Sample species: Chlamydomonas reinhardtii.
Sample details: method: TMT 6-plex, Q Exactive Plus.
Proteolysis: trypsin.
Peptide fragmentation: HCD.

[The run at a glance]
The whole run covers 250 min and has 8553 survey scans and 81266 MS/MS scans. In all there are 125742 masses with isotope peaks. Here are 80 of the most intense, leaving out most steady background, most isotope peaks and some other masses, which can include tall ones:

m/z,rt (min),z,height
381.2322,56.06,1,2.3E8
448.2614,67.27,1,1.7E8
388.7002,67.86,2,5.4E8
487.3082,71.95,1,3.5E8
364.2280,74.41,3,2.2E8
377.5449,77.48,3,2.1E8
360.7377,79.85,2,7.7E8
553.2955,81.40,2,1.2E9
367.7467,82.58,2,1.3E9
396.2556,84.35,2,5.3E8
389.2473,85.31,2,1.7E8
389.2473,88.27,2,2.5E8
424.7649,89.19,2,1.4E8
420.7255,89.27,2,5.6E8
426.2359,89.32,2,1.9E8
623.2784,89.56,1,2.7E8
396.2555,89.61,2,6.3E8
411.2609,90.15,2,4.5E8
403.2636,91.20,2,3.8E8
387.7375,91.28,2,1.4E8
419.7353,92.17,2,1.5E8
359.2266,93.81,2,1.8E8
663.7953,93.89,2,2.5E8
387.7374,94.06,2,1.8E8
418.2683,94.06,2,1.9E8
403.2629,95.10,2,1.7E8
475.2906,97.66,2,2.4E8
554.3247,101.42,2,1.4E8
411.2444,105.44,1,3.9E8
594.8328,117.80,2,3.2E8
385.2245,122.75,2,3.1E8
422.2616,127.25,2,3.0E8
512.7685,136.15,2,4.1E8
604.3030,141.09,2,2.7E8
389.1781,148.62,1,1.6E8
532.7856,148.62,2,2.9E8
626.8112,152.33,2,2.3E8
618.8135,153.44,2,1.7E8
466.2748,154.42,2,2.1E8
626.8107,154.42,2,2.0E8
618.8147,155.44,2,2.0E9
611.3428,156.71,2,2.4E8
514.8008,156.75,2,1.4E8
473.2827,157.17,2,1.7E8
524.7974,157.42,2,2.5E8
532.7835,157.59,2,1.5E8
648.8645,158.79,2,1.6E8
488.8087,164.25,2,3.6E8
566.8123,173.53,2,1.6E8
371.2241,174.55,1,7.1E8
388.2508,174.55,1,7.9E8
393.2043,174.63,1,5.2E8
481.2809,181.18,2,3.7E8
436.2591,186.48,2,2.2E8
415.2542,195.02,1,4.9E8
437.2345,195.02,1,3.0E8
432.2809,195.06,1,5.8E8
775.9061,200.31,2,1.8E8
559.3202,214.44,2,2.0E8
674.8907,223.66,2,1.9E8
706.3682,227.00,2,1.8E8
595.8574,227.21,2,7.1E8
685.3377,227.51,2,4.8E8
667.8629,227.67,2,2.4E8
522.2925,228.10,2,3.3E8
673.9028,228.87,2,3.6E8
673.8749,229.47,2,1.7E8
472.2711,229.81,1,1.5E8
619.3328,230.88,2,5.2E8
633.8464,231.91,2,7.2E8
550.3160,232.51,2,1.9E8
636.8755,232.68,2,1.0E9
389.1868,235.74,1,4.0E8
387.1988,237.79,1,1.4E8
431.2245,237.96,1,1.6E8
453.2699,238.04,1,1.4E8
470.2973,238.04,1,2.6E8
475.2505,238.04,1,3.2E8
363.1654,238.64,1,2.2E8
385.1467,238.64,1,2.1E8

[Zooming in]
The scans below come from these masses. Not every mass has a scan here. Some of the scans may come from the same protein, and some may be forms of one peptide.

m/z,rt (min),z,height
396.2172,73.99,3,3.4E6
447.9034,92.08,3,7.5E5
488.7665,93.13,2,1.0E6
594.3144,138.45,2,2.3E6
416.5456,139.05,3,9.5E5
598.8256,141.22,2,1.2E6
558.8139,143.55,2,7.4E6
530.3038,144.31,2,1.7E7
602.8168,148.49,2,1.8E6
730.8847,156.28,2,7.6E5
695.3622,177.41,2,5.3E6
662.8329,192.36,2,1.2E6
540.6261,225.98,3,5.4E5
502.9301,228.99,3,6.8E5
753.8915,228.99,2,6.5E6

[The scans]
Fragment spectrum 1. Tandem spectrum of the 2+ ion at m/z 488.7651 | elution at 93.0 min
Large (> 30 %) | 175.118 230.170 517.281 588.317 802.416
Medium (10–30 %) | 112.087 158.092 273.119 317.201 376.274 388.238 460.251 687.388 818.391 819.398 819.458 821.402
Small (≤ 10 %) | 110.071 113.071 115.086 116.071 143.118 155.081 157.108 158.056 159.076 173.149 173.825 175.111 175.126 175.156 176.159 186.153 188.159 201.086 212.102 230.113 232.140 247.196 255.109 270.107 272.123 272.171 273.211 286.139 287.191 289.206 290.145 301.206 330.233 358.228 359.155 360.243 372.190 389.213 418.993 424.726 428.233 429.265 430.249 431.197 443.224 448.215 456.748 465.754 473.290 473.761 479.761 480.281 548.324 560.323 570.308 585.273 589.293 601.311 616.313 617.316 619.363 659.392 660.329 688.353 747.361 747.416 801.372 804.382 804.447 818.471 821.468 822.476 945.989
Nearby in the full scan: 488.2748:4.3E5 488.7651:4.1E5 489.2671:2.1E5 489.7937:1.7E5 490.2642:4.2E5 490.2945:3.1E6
Identified fragments:
175.118 y1+
290.145 y2+
389.213 y3+
460.251 y4+
589.293 y5+
660.329 y6+
317.201 b1+
388.238 b2+
517.281 b3+
588.317 b4+
687.388 b5+
802.416 b6+
157.108 y1-H2O+
158.092 y1-NH3+
273.119 y2-NH3+
372.190 y3-NH3+
443.224 y4-NH3+
570.308 b4-H2O+
289.206 a1+
360.243 a2+
560.323 a4+
659.392 a5+
479.761 p-H2O++
201.086 int. AE
272.123 int. AEA
286.139 int. AVD
112.087 immonium R-NH3
230.170 tag ion
Likeliest peptide: [TMT6plex]-SAEAVDR
Confidence: 0.90
Next best: none in contention
Protein: Uncharacterized protein (CHLRE_10g424000v5, A0A2K3D9D7)

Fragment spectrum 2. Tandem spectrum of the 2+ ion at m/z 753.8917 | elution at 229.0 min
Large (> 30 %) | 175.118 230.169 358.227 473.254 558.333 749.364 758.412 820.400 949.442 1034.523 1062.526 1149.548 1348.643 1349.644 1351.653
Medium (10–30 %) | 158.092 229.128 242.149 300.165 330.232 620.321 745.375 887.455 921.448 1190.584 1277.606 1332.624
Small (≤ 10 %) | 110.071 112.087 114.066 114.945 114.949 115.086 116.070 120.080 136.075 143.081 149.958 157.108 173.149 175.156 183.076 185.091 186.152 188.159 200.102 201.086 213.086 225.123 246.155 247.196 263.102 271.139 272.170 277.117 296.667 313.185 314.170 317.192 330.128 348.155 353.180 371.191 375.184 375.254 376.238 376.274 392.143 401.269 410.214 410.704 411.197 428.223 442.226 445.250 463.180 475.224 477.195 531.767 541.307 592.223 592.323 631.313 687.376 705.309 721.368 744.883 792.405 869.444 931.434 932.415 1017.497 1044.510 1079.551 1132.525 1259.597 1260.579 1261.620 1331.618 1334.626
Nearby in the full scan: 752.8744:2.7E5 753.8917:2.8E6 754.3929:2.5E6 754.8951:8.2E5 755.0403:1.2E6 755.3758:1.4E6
Identified fragments:
175.118 y1+
246.155 y2+
317.192 y3+
445.250 y4+
558.333 y5+
687.376 y6+
758.412 y7+
887.455 y8+
1034.523 y9+
1149.548 y10+
358.227 b1+
473.254 b2+
620.321 b3+
749.364 b4+
820.400 b5+
949.442 b6+
1062.526 b7+
1190.584 b8+
1261.620 b9+
157.108 y1-H2O+
158.092 y1-NH3+
229.128 y2-NH3+
300.165 y3-NH3+
428.223 y4-NH3+
541.307 y5-NH3+
869.444 y8-H2O+
1017.497 y9-NH3+
1132.525 y10-NH3+
931.434 b6-H2O+
932.415 b6-NH3+
1044.510 b7-H2O+
330.232 a1+
592.323 a3+
721.368 a4+
792.405 a5+
921.448 a6+
744.883 p-H2O++
745.375 p-NH3++
115.086 int. AA-CO
143.081 int. AA
183.076 int. EA-H2O
200.102 int. QA
201.086 int. EA
242.149 int. LQ
263.102 int. DF
271.139 int. QAA
277.117 int. FE
313.185 int. LQA
314.170 int. AEL
330.128 int. EAE
348.155 int. FEA
353.180 int. ELQ-H2O
371.191 int. ELQ
392.143 int. DFE
442.226 int. AELQ
463.180 int. DFEA
477.195 int. FEAE
112.087 immonium R-NH3
120.080 immonium F
230.169 tag ion
Likeliest peptide: [TMT6plex]-QDFEAELQAAR
Confidence: 0.99
Next best: none in contention
Protein: Uncharacterized protein (CHLRE_10g424000v5, A0A2K3D9D7)

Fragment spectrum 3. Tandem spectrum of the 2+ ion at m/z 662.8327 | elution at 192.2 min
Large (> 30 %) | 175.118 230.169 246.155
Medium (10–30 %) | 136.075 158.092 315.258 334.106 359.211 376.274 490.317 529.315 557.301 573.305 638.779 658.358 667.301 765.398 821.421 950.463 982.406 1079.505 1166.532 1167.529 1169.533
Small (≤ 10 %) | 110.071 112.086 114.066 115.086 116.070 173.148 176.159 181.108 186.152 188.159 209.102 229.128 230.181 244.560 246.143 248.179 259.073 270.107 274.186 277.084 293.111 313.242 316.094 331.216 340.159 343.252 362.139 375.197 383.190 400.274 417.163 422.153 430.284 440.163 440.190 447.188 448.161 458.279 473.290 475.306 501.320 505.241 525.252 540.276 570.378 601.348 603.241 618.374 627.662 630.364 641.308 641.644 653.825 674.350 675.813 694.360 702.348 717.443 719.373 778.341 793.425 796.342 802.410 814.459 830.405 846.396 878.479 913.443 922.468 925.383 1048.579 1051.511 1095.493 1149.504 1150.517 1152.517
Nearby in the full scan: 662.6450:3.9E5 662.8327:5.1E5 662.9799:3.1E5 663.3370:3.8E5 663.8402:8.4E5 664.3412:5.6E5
Identified fragments:
175.118 y1+
246.155 y2+
375.197 y3+
667.301 y5+
796.342 y6+
925.383 y7+
982.406 y8+
343.252 b1+
400.274 b2+
529.315 b3+
658.358 b4+
821.421 b5+
950.463 b6+
1079.505 b7+
158.092 y1-NH3+
229.128 y2-NH3+
315.258 a1+
501.320 a3+
630.364 a4+
793.425 a5+
922.468 a6+
1051.511 a7+
653.825 p-H2O++
422.153 int. EEY
112.086 immonium R-NH3
136.075 immonium Y
230.169 tag ion
Likeliest peptide: [TMT6plex]-LGEEYEEAR
Confidence: 0.99
Next best: none in contention
Protein: Uncharacterized protein (CHLRE_05g243801v5, A0A2K3DSB2)

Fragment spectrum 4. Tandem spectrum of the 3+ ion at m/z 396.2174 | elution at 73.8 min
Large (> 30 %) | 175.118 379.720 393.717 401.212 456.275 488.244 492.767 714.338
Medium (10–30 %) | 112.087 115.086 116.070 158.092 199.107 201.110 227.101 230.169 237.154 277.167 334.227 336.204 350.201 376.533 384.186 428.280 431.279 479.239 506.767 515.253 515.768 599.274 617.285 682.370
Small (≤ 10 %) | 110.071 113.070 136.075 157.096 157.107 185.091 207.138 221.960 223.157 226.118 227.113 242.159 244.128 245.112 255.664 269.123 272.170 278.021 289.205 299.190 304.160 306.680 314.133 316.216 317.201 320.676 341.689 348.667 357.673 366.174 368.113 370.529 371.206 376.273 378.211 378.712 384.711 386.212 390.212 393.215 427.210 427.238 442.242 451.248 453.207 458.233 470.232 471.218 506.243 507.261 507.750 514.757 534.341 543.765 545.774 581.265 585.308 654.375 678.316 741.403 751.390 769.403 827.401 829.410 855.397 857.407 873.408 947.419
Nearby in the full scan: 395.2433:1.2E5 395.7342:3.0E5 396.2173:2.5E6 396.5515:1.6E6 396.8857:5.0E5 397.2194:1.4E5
Identified fragments:
175.118 y1+
304.160 y2+
401.212 y3+
201.110 y3++
488.244 y4+
617.285 y5+
714.338 y6+
357.673 y6++
317.201 b1+
237.154 b2++
350.201 b4++
393.717 b5++
442.242 b6++
506.767 b7++
157.107 y1-H2O+
158.092 y1-NH3+
384.186 y3-NH3+
470.232 y4-H2O+
471.218 y4-NH3+
599.274 y5-H2O+
348.667 y6-H2O++
427.210 y7-NH3++
456.275 b2-NH3+
277.167 b3-NH3++
682.370 b4-NH3+
341.689 b4-NH3++
769.403 b5-NH3+
384.711 b5-H2O++
289.205 a1+
390.212 p-H2O+++
157.096 int. SP-CO
185.091 int. SP
199.107 int. PE-CO
227.101 int. PE
314.133 int. PES
112.087 immonium R-NH3
230.169 tag ion
Likeliest peptide: [TMT6plex]-SRPESPER
Confidence: 0.99
Next best: none in contention
Protein: Uncharacterized protein (CHLRE_05g243801v5, A0A2K3DSB2)

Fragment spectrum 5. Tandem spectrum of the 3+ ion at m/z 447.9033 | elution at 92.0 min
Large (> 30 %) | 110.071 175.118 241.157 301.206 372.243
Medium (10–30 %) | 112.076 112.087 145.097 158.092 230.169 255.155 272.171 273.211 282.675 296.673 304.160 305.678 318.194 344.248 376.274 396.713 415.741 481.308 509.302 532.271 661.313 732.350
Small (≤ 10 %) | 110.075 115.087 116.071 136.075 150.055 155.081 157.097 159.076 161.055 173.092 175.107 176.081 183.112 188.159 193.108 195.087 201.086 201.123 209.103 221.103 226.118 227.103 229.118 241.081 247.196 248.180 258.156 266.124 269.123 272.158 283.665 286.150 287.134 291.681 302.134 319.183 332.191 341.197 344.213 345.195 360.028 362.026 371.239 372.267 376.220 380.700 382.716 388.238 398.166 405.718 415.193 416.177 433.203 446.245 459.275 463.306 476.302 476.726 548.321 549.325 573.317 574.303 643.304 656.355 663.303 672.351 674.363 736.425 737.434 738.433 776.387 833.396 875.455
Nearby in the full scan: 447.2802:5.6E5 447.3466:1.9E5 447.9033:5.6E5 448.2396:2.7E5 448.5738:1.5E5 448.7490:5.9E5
Identified fragments:
175.118 y1+
304.160 y2+
433.203 y3+
532.271 y4+
661.313 y5+
732.350 y6+
833.396 y7+
301.206 b1+
372.243 b2+
509.302 b3+
255.155 b3++
305.678 b4++
341.197 b5++
405.718 b6++
158.092 y1-NH3+
286.150 y2-H2O+
287.134 y2-NH3+
415.193 y3-H2O+
416.177 y3-NH3+
643.304 y5-H2O+
476.726 y8-H2O++
296.673 b4-H2O++
332.191 b5-H2O++
396.713 b6-H2O++
446.245 b7-H2O++
273.211 a1+
344.248 a2+
481.308 a3+
145.097 int. TA-CO
155.081 int. TA-H2O
173.092 int. TA
201.086 int. AE
201.123 int. EV-CO
209.103 int. AH
229.118 int. EV
302.134 int. TAE
110.071 immonium H
112.087 immonium R-NH3
230.169 tag ion
Likeliest peptide: [TMT6plex]-AAHTAEVEER
Confidence: 0.99
Next best: none in contention
Protein: Uncharacterized protein (CHLRE_05g243801v5, A0A2K3DSB2)

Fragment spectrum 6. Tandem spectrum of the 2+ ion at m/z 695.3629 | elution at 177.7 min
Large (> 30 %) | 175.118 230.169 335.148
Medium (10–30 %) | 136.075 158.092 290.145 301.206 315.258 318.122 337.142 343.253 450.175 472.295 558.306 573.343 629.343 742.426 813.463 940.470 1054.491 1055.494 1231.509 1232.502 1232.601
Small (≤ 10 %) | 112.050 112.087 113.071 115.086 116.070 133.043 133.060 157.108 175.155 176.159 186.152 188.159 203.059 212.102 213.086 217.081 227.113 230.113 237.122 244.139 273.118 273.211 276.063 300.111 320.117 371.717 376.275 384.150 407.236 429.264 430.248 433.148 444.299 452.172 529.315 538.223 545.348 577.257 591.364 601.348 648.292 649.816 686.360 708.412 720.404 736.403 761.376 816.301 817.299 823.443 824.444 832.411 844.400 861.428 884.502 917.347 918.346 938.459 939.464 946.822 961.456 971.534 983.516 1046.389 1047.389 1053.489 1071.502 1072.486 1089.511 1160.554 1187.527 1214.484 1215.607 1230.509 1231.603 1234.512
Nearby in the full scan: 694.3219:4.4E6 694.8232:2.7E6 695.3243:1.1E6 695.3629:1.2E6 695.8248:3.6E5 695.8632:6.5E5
Identified fragments:
175.118 y1+
290.145 y2+
577.257 y5+
648.292 y6+
761.376 y7+
832.411 y8+
961.456 y9+
1089.511 y10+
301.206 b1+
429.264 b2+
558.306 b3+
629.343 b4+
742.426 b5+
813.463 b6+
884.502 b7+
971.534 b8+
1215.607 b10+
157.108 y1-H2O+
158.092 y1-NH3+
273.118 y2-NH3+
1071.502 y10-H2O+
1072.486 y10-NH3+
273.211 a1+
601.348 a4+
686.360 p-H2O++
212.102 int. AAS-H2O
230.113 int. AAS
112.087 immonium R-NH3
230.169 tag ion
Likeliest peptide: [TMT6plex]-AQEALAASEDR
Confidence: 0.99
Next best: none in contention
Protein: Uncharacterized protein (CHLRE_10g424000v5, A0A2K3D9D7)

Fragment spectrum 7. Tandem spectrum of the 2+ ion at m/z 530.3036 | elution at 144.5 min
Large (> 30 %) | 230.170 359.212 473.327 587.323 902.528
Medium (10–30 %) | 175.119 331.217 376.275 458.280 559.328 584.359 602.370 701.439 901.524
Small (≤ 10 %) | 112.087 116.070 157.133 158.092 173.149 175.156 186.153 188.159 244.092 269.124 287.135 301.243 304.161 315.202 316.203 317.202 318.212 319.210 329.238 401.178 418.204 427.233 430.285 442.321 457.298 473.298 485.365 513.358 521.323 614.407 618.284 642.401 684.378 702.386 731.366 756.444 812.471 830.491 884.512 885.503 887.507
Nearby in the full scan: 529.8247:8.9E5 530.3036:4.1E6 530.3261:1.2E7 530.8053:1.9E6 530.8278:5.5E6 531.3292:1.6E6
Identified fragments:
175.119 y1+
304.161 y2+
418.204 y3+
618.284 y5+
731.366 y6+
329.238 b1+
442.321 b2+
513.358 b3+
642.401 b4+
756.444 b5+
158.092 y1-NH3+
287.135 y2-NH3+
401.178 y3-NH3+
301.243 a1+
485.365 a3+
614.407 a4+
112.087 immonium R-NH3
230.170 tag ion
Likeliest peptide: [TMT6plex]-VLAENER
Confidence: 0.99
Next best: none in contention
Protein: Uncharacterized protein (CHLRE_05g243801v5, A0A2K3DSB2)

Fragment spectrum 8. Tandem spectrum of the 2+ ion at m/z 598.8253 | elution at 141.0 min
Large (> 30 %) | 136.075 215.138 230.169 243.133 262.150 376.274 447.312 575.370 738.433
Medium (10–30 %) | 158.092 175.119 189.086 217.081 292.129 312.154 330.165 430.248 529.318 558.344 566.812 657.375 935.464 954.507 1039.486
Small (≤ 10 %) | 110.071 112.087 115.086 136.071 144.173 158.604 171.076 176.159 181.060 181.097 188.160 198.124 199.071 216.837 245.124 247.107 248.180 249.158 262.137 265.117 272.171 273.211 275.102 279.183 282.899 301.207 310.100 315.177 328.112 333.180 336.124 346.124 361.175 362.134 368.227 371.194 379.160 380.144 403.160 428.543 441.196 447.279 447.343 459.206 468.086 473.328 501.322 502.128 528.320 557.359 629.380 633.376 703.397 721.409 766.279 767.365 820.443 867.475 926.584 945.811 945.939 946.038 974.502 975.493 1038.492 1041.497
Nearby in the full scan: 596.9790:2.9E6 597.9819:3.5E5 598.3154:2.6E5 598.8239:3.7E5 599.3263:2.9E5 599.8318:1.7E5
Identified fragments:
376.274 y1+
447.312 y2+
575.370 y3+
738.433 y4+
867.475 y5+
954.507 y6+
243.133 b2+
330.165 b3+
459.206 b4+
557.359 y3-H2O+
558.344 y3-NH3+
721.409 y4-NH3+
312.154 b3-H2O+
441.196 b4-H2O+
215.138 a2+
189.086 int. ES-CO
199.071 int. ES-H2O
217.081 int. ES
292.129 int. YQ
328.112 int. ESE-H2O
346.124 int. ESE
362.134 int. SEY-H2O
380.144 int. SEY
136.075 immonium Y
230.169 tag ion
Likeliest peptide: LESEYQAK[TMT6plex]
Confidence: 0.90
Next best: none in contention
Protein: Uncharacterized protein (CHLRE_10g424000v5, A0A2K3D9D7)

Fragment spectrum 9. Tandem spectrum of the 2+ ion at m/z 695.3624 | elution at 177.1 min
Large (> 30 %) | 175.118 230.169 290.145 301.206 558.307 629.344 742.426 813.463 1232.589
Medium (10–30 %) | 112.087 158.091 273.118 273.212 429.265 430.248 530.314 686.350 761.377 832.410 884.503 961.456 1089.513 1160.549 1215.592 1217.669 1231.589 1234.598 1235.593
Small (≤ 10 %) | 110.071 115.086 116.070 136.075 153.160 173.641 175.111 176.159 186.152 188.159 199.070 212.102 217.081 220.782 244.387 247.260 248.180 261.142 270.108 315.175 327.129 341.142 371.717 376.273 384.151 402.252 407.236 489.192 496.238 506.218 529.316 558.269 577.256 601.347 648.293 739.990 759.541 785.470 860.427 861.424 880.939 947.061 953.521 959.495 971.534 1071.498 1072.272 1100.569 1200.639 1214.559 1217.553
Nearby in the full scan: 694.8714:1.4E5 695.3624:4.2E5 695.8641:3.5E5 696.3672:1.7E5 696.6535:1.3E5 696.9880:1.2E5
Same precursor as scan 6. Shared peaks include scan 6's y1+, y2+, y5+, y6+, y7+, y8+, y9+ and y10+.
Identified fragments:
175.118 y1+
290.145 y2+
506.218 y4+
577.256 y5+
648.293 y6+
761.377 y7+
832.410 y8+
961.456 y9+
1089.513 y10+
301.206 b1+
429.265 b2+
558.307 b3+
629.344 b4+
742.426 b5+
813.463 b6+
884.503 b7+
971.534 b8+
1100.569 b9+
1215.592 b10+
158.091 y1-NH3+
273.118 y2-NH3+
489.192 y4-NH3+
1071.498 y10-H2O+
953.521 b8-H2O+
273.212 a1+
530.314 a3+
601.347 a4+
785.470 a6+
686.350 p-H2O++
199.070 int. SE-H2O
217.081 int. SE
112.087 immonium R-NH3
230.169 tag ion
Likeliest peptide: [TMT6plex]-AQEALAASEDR
Confidence: 0.99
Next best: none in contention
Protein: Uncharacterized protein (CHLRE_10g424000v5, A0A2K3D9D7)

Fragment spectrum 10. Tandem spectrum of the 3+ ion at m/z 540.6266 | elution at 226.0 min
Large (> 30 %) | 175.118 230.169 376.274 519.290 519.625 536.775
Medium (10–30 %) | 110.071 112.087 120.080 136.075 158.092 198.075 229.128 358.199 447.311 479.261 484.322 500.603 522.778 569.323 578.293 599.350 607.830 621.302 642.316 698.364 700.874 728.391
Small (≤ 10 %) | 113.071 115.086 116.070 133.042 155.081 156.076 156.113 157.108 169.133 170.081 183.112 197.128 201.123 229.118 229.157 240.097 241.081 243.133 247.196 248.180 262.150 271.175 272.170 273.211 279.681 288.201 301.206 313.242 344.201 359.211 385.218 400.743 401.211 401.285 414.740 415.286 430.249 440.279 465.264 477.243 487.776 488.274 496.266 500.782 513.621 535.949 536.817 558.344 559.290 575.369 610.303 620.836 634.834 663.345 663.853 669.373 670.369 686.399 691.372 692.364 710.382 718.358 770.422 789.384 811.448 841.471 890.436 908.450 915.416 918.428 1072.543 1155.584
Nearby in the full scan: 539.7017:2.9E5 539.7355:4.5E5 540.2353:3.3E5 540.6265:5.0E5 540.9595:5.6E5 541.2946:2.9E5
Identified fragments:
175.118 y1+
288.201 y2+
401.285 y3+
663.345 y5+
301.206 b1+
229.157 b2++
358.199 b4++
414.740 b5++
479.261 b6++
1072.543 b7+
536.775 b7++
157.108 y1-H2O+
158.092 y1-NH3+
271.175 y2-NH3+
484.322 y4-CH4SO+
599.350 y5-CH4SO+
728.391 y6-CH4SO+
841.471 y7-CH4SO+
440.279 b2-NH3+
569.323 b3-NH3+
698.364 b4-NH3+
811.448 b5-NH3+
1155.584 b8-CH4SO+
273.211 a1+
519.290 p-CH4SO+++
112.087 immonium R-NH3
230.169 tag ion
519.625 p-CH4SO+++ iso1
Likeliest peptide: [TMT6plex]-AREELEDM[Oxidation]ILR
Confidence: 0.99
Next best: none in contention
Protein: Uncharacterized protein (CHLRE_10g424000v5, A0A2K3D9D7)

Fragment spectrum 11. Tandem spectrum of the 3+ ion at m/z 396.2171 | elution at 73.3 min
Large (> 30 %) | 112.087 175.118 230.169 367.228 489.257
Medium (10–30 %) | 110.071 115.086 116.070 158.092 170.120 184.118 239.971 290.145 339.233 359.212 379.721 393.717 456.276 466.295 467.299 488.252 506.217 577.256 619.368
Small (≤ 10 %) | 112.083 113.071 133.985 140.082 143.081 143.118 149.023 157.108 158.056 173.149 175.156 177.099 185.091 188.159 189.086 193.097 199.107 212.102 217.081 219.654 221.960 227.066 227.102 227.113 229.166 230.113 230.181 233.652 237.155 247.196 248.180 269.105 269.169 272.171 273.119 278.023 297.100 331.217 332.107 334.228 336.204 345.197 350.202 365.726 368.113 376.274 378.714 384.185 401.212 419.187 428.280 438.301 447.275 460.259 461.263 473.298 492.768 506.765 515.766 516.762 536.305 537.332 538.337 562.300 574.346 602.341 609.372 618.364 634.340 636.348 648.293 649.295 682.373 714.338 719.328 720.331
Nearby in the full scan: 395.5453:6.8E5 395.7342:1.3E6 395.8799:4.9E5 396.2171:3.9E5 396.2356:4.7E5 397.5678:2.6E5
The same precursor as scan 4. The peaks in common include that scan's b2++, b4++, b5++, b7++, y1+, y3+ and y6+.
Identified fragments:
175.118 y1+
401.212 y3+
714.338 y6+
473.298 b2+
237.155 b2++
350.202 b4++
393.717 b5++
506.765 b7++
157.108 y1-H2O+
158.092 y1-NH3+
384.185 y3-NH3+
456.276 b2-NH3+
682.373 b4-NH3+
112.087 immonium R-NH3
230.169 tag ion
Likeliest peptide: [TMT6plex]-SRPESPER
Confidence: 0.80
Next best: none in contention
Protein: Uncharacterized protein (CHLRE_05g243801v5, A0A2K3DSB2), if the peptide is right
Looks chimeric with: [TMT6plex]-HVAAASEDR/3 at m/z 395.55, with y2+ 290.145, y3+ 419.187, b2+ 466.295, y4+ 506.217, b3+ 537.332, y5+ 577.256, y6+ 648.293, y7+ 719.328

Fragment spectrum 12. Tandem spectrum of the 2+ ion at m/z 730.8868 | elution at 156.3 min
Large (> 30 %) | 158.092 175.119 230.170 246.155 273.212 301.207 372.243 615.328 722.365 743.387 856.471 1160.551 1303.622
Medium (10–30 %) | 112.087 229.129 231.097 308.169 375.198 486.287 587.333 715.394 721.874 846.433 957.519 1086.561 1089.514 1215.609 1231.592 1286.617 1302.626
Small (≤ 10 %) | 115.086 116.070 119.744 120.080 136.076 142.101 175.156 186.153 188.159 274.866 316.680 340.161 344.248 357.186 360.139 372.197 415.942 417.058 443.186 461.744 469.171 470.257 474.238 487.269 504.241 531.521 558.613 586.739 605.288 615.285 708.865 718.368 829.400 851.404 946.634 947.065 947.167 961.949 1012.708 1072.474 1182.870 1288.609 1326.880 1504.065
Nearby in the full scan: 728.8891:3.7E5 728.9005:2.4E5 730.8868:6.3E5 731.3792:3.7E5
Identified fragments:
175.119 y1+
246.155 y2+
375.198 y3+
504.241 y4+
605.288 y5+
718.368 y6+
846.433 y7+
1089.514 y9+
1160.551 y10+
301.207 b1+
372.243 b2+
486.287 b3+
615.328 b4+
743.387 b5+
856.471 b6+
957.519 b7+
1086.561 b8+
1215.609 b9+
158.092 y1-NH3+
229.129 y2-NH3+
357.186 y3-H2O+
829.400 y7-NH3+
273.212 a1+
344.248 a2+
587.333 a4+
715.394 a5+
721.874 p-H2O++
722.365 p-NH3++
231.097 int. TE
360.139 int. TEE
443.186 int. ANEQ
112.087 immonium R-NH3
230.170 tag ion
Likeliest peptide: [TMT6plex]-AANEQLTEEAR
Confidence: 0.90
Next best: none in contention
Protein: Uncharacterized protein (CHLRE_05g243801v5, A0A2K3DSB2)

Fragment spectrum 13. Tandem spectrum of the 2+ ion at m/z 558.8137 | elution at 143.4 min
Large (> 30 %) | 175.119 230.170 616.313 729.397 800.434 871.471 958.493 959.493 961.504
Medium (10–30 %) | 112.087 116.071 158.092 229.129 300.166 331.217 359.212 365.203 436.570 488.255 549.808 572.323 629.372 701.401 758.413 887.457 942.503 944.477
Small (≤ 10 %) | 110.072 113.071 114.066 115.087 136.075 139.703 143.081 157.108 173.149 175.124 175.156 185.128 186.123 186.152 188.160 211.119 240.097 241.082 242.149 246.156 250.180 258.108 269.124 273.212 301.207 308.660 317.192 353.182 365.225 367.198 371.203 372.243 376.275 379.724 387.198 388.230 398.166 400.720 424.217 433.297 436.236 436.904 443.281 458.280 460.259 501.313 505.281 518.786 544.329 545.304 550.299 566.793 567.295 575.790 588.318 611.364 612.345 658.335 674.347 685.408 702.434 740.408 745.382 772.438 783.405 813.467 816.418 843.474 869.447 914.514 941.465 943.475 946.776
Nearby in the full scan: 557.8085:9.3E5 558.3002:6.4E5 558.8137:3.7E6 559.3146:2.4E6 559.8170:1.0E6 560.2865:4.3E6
Identified fragments:
175.119 y1+
246.156 y2+
317.192 y3+
388.230 y4+
501.313 y5+
629.372 y6+
758.413 y7+
359.212 b1+
488.255 b2+
616.313 b3+
729.397 b4+
800.434 b5+
871.471 b6+
942.503 b7+
157.108 y1-H2O+
158.092 y1-NH3+
229.129 y2-NH3+
300.166 y3-NH3+
371.203 y4-NH3+
612.345 y6-NH3+
740.408 y7-H2O+
783.405 b5-NH3+
331.217 a1+
460.259 a2+
588.318 a3+
701.401 a4+
772.438 a5+
843.474 a6+
914.514 a7+
549.808 p-H2O++
550.299 p-NH3++
115.087 int. AA-CO
143.081 int. AA
185.128 int. LA
240.097 int. EQ-H2O
242.149 int. QL
258.108 int. EQ
112.087 immonium R-NH3
230.170 tag ion
Likeliest peptide: [TMT6plex]-EEQLAAAR
Confidence: 0.98
Next best: none in contention
Protein: Uncharacterized protein (CHLRE_05g243801v5, A0A2K3DSB2)

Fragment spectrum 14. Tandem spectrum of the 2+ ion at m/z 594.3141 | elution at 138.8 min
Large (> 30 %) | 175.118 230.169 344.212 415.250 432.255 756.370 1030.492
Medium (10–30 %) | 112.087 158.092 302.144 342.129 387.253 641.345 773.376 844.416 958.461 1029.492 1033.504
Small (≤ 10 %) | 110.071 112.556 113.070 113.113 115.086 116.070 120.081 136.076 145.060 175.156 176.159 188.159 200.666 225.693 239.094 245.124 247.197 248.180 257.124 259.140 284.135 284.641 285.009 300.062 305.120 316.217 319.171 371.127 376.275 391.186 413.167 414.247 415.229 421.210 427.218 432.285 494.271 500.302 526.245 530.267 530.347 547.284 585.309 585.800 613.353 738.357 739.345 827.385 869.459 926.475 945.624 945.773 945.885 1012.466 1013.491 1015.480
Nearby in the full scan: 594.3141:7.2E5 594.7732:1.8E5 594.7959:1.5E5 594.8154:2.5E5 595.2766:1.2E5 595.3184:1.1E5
Identified fragments:
175.118 y1+
319.171 y3+
432.255 y4+
547.284 y5+
773.376 y7+
844.416 y8+
344.212 b1+
415.250 b2+
641.345 b4+
756.370 b5+
869.459 b6+
926.475 b7+
158.092 y1-NH3+
245.124 y2-NH3+
302.144 y3-NH3+
414.247 y4-H2O+
415.229 y4-NH3+
827.385 y8-NH3+
738.357 b5-H2O+
739.345 b5-NH3+
316.217 a1+
387.253 a2+
613.353 a4+
585.309 p-H2O++
585.800 p-NH3++
145.060 int. GS
342.129 int. PED
413.167 int. APED
112.087 immonium R-NH3
230.169 tag ion
Likeliest peptide: [TMT6plex]-NAPEDIGSR
Confidence: 0.99
Next best: none in contention
Protein: Cyclic nucleotide-binding domain-containing protein (CHLRE_12g540050v5, A0A2K3D6Y9)

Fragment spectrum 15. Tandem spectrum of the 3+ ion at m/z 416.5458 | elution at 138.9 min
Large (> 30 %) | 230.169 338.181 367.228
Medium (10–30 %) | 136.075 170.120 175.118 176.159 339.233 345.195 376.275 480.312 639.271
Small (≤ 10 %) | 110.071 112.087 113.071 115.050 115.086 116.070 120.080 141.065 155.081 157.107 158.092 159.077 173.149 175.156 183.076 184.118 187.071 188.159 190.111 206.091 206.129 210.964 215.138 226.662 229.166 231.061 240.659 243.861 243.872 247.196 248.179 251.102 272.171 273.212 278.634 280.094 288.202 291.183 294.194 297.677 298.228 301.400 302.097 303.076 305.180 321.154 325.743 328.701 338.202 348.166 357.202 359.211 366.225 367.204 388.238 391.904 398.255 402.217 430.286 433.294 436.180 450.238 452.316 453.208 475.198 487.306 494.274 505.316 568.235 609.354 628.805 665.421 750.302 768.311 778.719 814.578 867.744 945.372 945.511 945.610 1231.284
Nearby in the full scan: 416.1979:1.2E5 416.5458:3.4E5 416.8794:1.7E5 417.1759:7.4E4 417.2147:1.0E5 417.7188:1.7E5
Identified fragments:
175.118 y1+
338.181 y2+
453.208 y3+
568.235 y4+
639.271 y5+
768.311 y6+
367.228 b1+
184.118 b1++
480.312 b2+
240.659 b2++
609.354 b3+
305.180 b3++
157.107 y1-H2O+
158.092 y1-NH3+
321.154 y2-NH3+
436.180 y3-NH3+
750.302 y6-H2O+
339.233 a1+
452.316 a2+
159.077 int. AD-CO
187.071 int. AD
231.061 int. DD
302.097 int. ADD
110.071 immonium H
112.087 immonium R-NH3
136.075 immonium Y
230.169 tag ion
Likeliest peptide: [TMT6plex]-HIEADDYR
Confidence: 0.99
Next best: none in contention
Protein: Diphthamide biosynthesis protein 2 (CHLRE_08g376150v5, A0A2K3DHQ2)

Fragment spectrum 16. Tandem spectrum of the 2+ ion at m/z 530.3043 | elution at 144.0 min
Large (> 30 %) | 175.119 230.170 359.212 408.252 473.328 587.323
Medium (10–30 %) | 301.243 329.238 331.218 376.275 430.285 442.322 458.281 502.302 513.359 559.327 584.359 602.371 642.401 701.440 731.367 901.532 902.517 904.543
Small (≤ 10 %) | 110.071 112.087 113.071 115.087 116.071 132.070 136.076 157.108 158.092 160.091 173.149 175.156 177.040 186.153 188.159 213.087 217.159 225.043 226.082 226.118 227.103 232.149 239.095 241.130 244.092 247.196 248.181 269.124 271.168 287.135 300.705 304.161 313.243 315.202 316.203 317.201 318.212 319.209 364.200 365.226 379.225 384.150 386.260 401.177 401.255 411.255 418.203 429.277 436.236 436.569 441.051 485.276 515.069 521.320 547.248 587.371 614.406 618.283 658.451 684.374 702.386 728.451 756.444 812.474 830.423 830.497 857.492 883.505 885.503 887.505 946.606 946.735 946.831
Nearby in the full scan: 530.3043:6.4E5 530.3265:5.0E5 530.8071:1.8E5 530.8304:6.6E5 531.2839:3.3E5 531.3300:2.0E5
The same precursor as scan 7. The peaks in common include that scan's b3+, b4+, b5+, y1+, y2+, y3+, y5+ and y6+.
Identified fragments:
175.119 y1+
304.161 y2+
418.203 y3+
547.248 y4+
618.283 y5+
731.367 y6+
329.238 b1+
442.322 b2+
513.359 b3+
642.401 b4+
756.444 b5+
157.108 y1-H2O+
158.092 y1-NH3+
287.135 y2-NH3+
401.177 y3-NH3+
301.243 a1+
614.406 a4+
728.451 a5+
112.087 immonium R-NH3
230.170 tag ion
Likeliest peptide: [TMT6plex]-VLAENER
Confidence: 0.99
Next best: none in contention
Protein: Uncharacterized protein (CHLRE_05g243801v5, A0A2K3DSB2)

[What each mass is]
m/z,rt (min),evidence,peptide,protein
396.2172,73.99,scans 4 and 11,[TMT6plex]-SRPESPER,Uncharacterized protein (A0A2K3DSB2)
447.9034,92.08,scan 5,[TMT6plex]-AAHTAEVEER,Uncharacterized protein (A0A2K3DSB2)
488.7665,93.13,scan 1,[TMT6plex]-SAEAVDR,Uncharacterized protein (A0A2K3D9D7)
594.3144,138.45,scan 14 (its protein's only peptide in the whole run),[TMT6plex]-NAPEDIGSR,Cyclic nucleotide-binding domain-containing protein (A0A2K3D6Y9) (rests on one peptide)
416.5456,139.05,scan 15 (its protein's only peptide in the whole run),[TMT6plex]-HIEADDYR,Diphthamide biosynthesis protein 2 (A0A2K3DHQ2) (rests on one peptide)
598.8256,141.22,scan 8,LESEYQAK[TMT6plex],Uncharacterized protein (A0A2K3D9D7)
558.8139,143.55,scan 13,[TMT6plex]-EEQLAAAR,Uncharacterized protein (A0A2K3DSB2)
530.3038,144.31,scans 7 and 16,[TMT6plex]-VLAENER,Uncharacterized protein (A0A2K3DSB2)
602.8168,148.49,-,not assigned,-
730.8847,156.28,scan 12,[TMT6plex]-AANEQLTEEAR,Uncharacterized protein (A0A2K3DSB2)
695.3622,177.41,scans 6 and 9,[TMT6plex]-AQEALAASEDR,Uncharacterized protein (A0A2K3D9D7)
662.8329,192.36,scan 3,[TMT6plex]-LGEEYEEAR,Uncharacterized protein (A0A2K3DSB2)
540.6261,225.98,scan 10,[TMT6plex]-AREELEDM[Oxidation]ILR,Uncharacterized protein (A0A2K3D9D7)
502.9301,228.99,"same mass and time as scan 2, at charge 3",[TMT6plex]-QDFEAELQAAR,Uncharacterized protein (A0A2K3D9D7)
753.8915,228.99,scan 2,[TMT6plex]-QDFEAELQAAR,Uncharacterized protein (A0A2K3D9D7)

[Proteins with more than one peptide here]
- Scans 1, 2, 6, 8, 9 and 10: 5 peptides of Uncharacterized protein (CHLRE_10g424000v5, A0A2K3D9D7). These scans cover residues 405-415, 481-491, 497-507, 510-516 and 519-526 of its 858 residues.
- Scans 3, 4, 5, 7, 12, 13 and 16: 6 peptides of Uncharacterized protein (CHLRE_05g243801v5, A0A2K3DSB2). These scans cover residues 522-529, 816-823, 1226-1232, 1235-1244, 1259-1267 and 1283-1293 of its 1772 residues. Scan 11 may belong here too.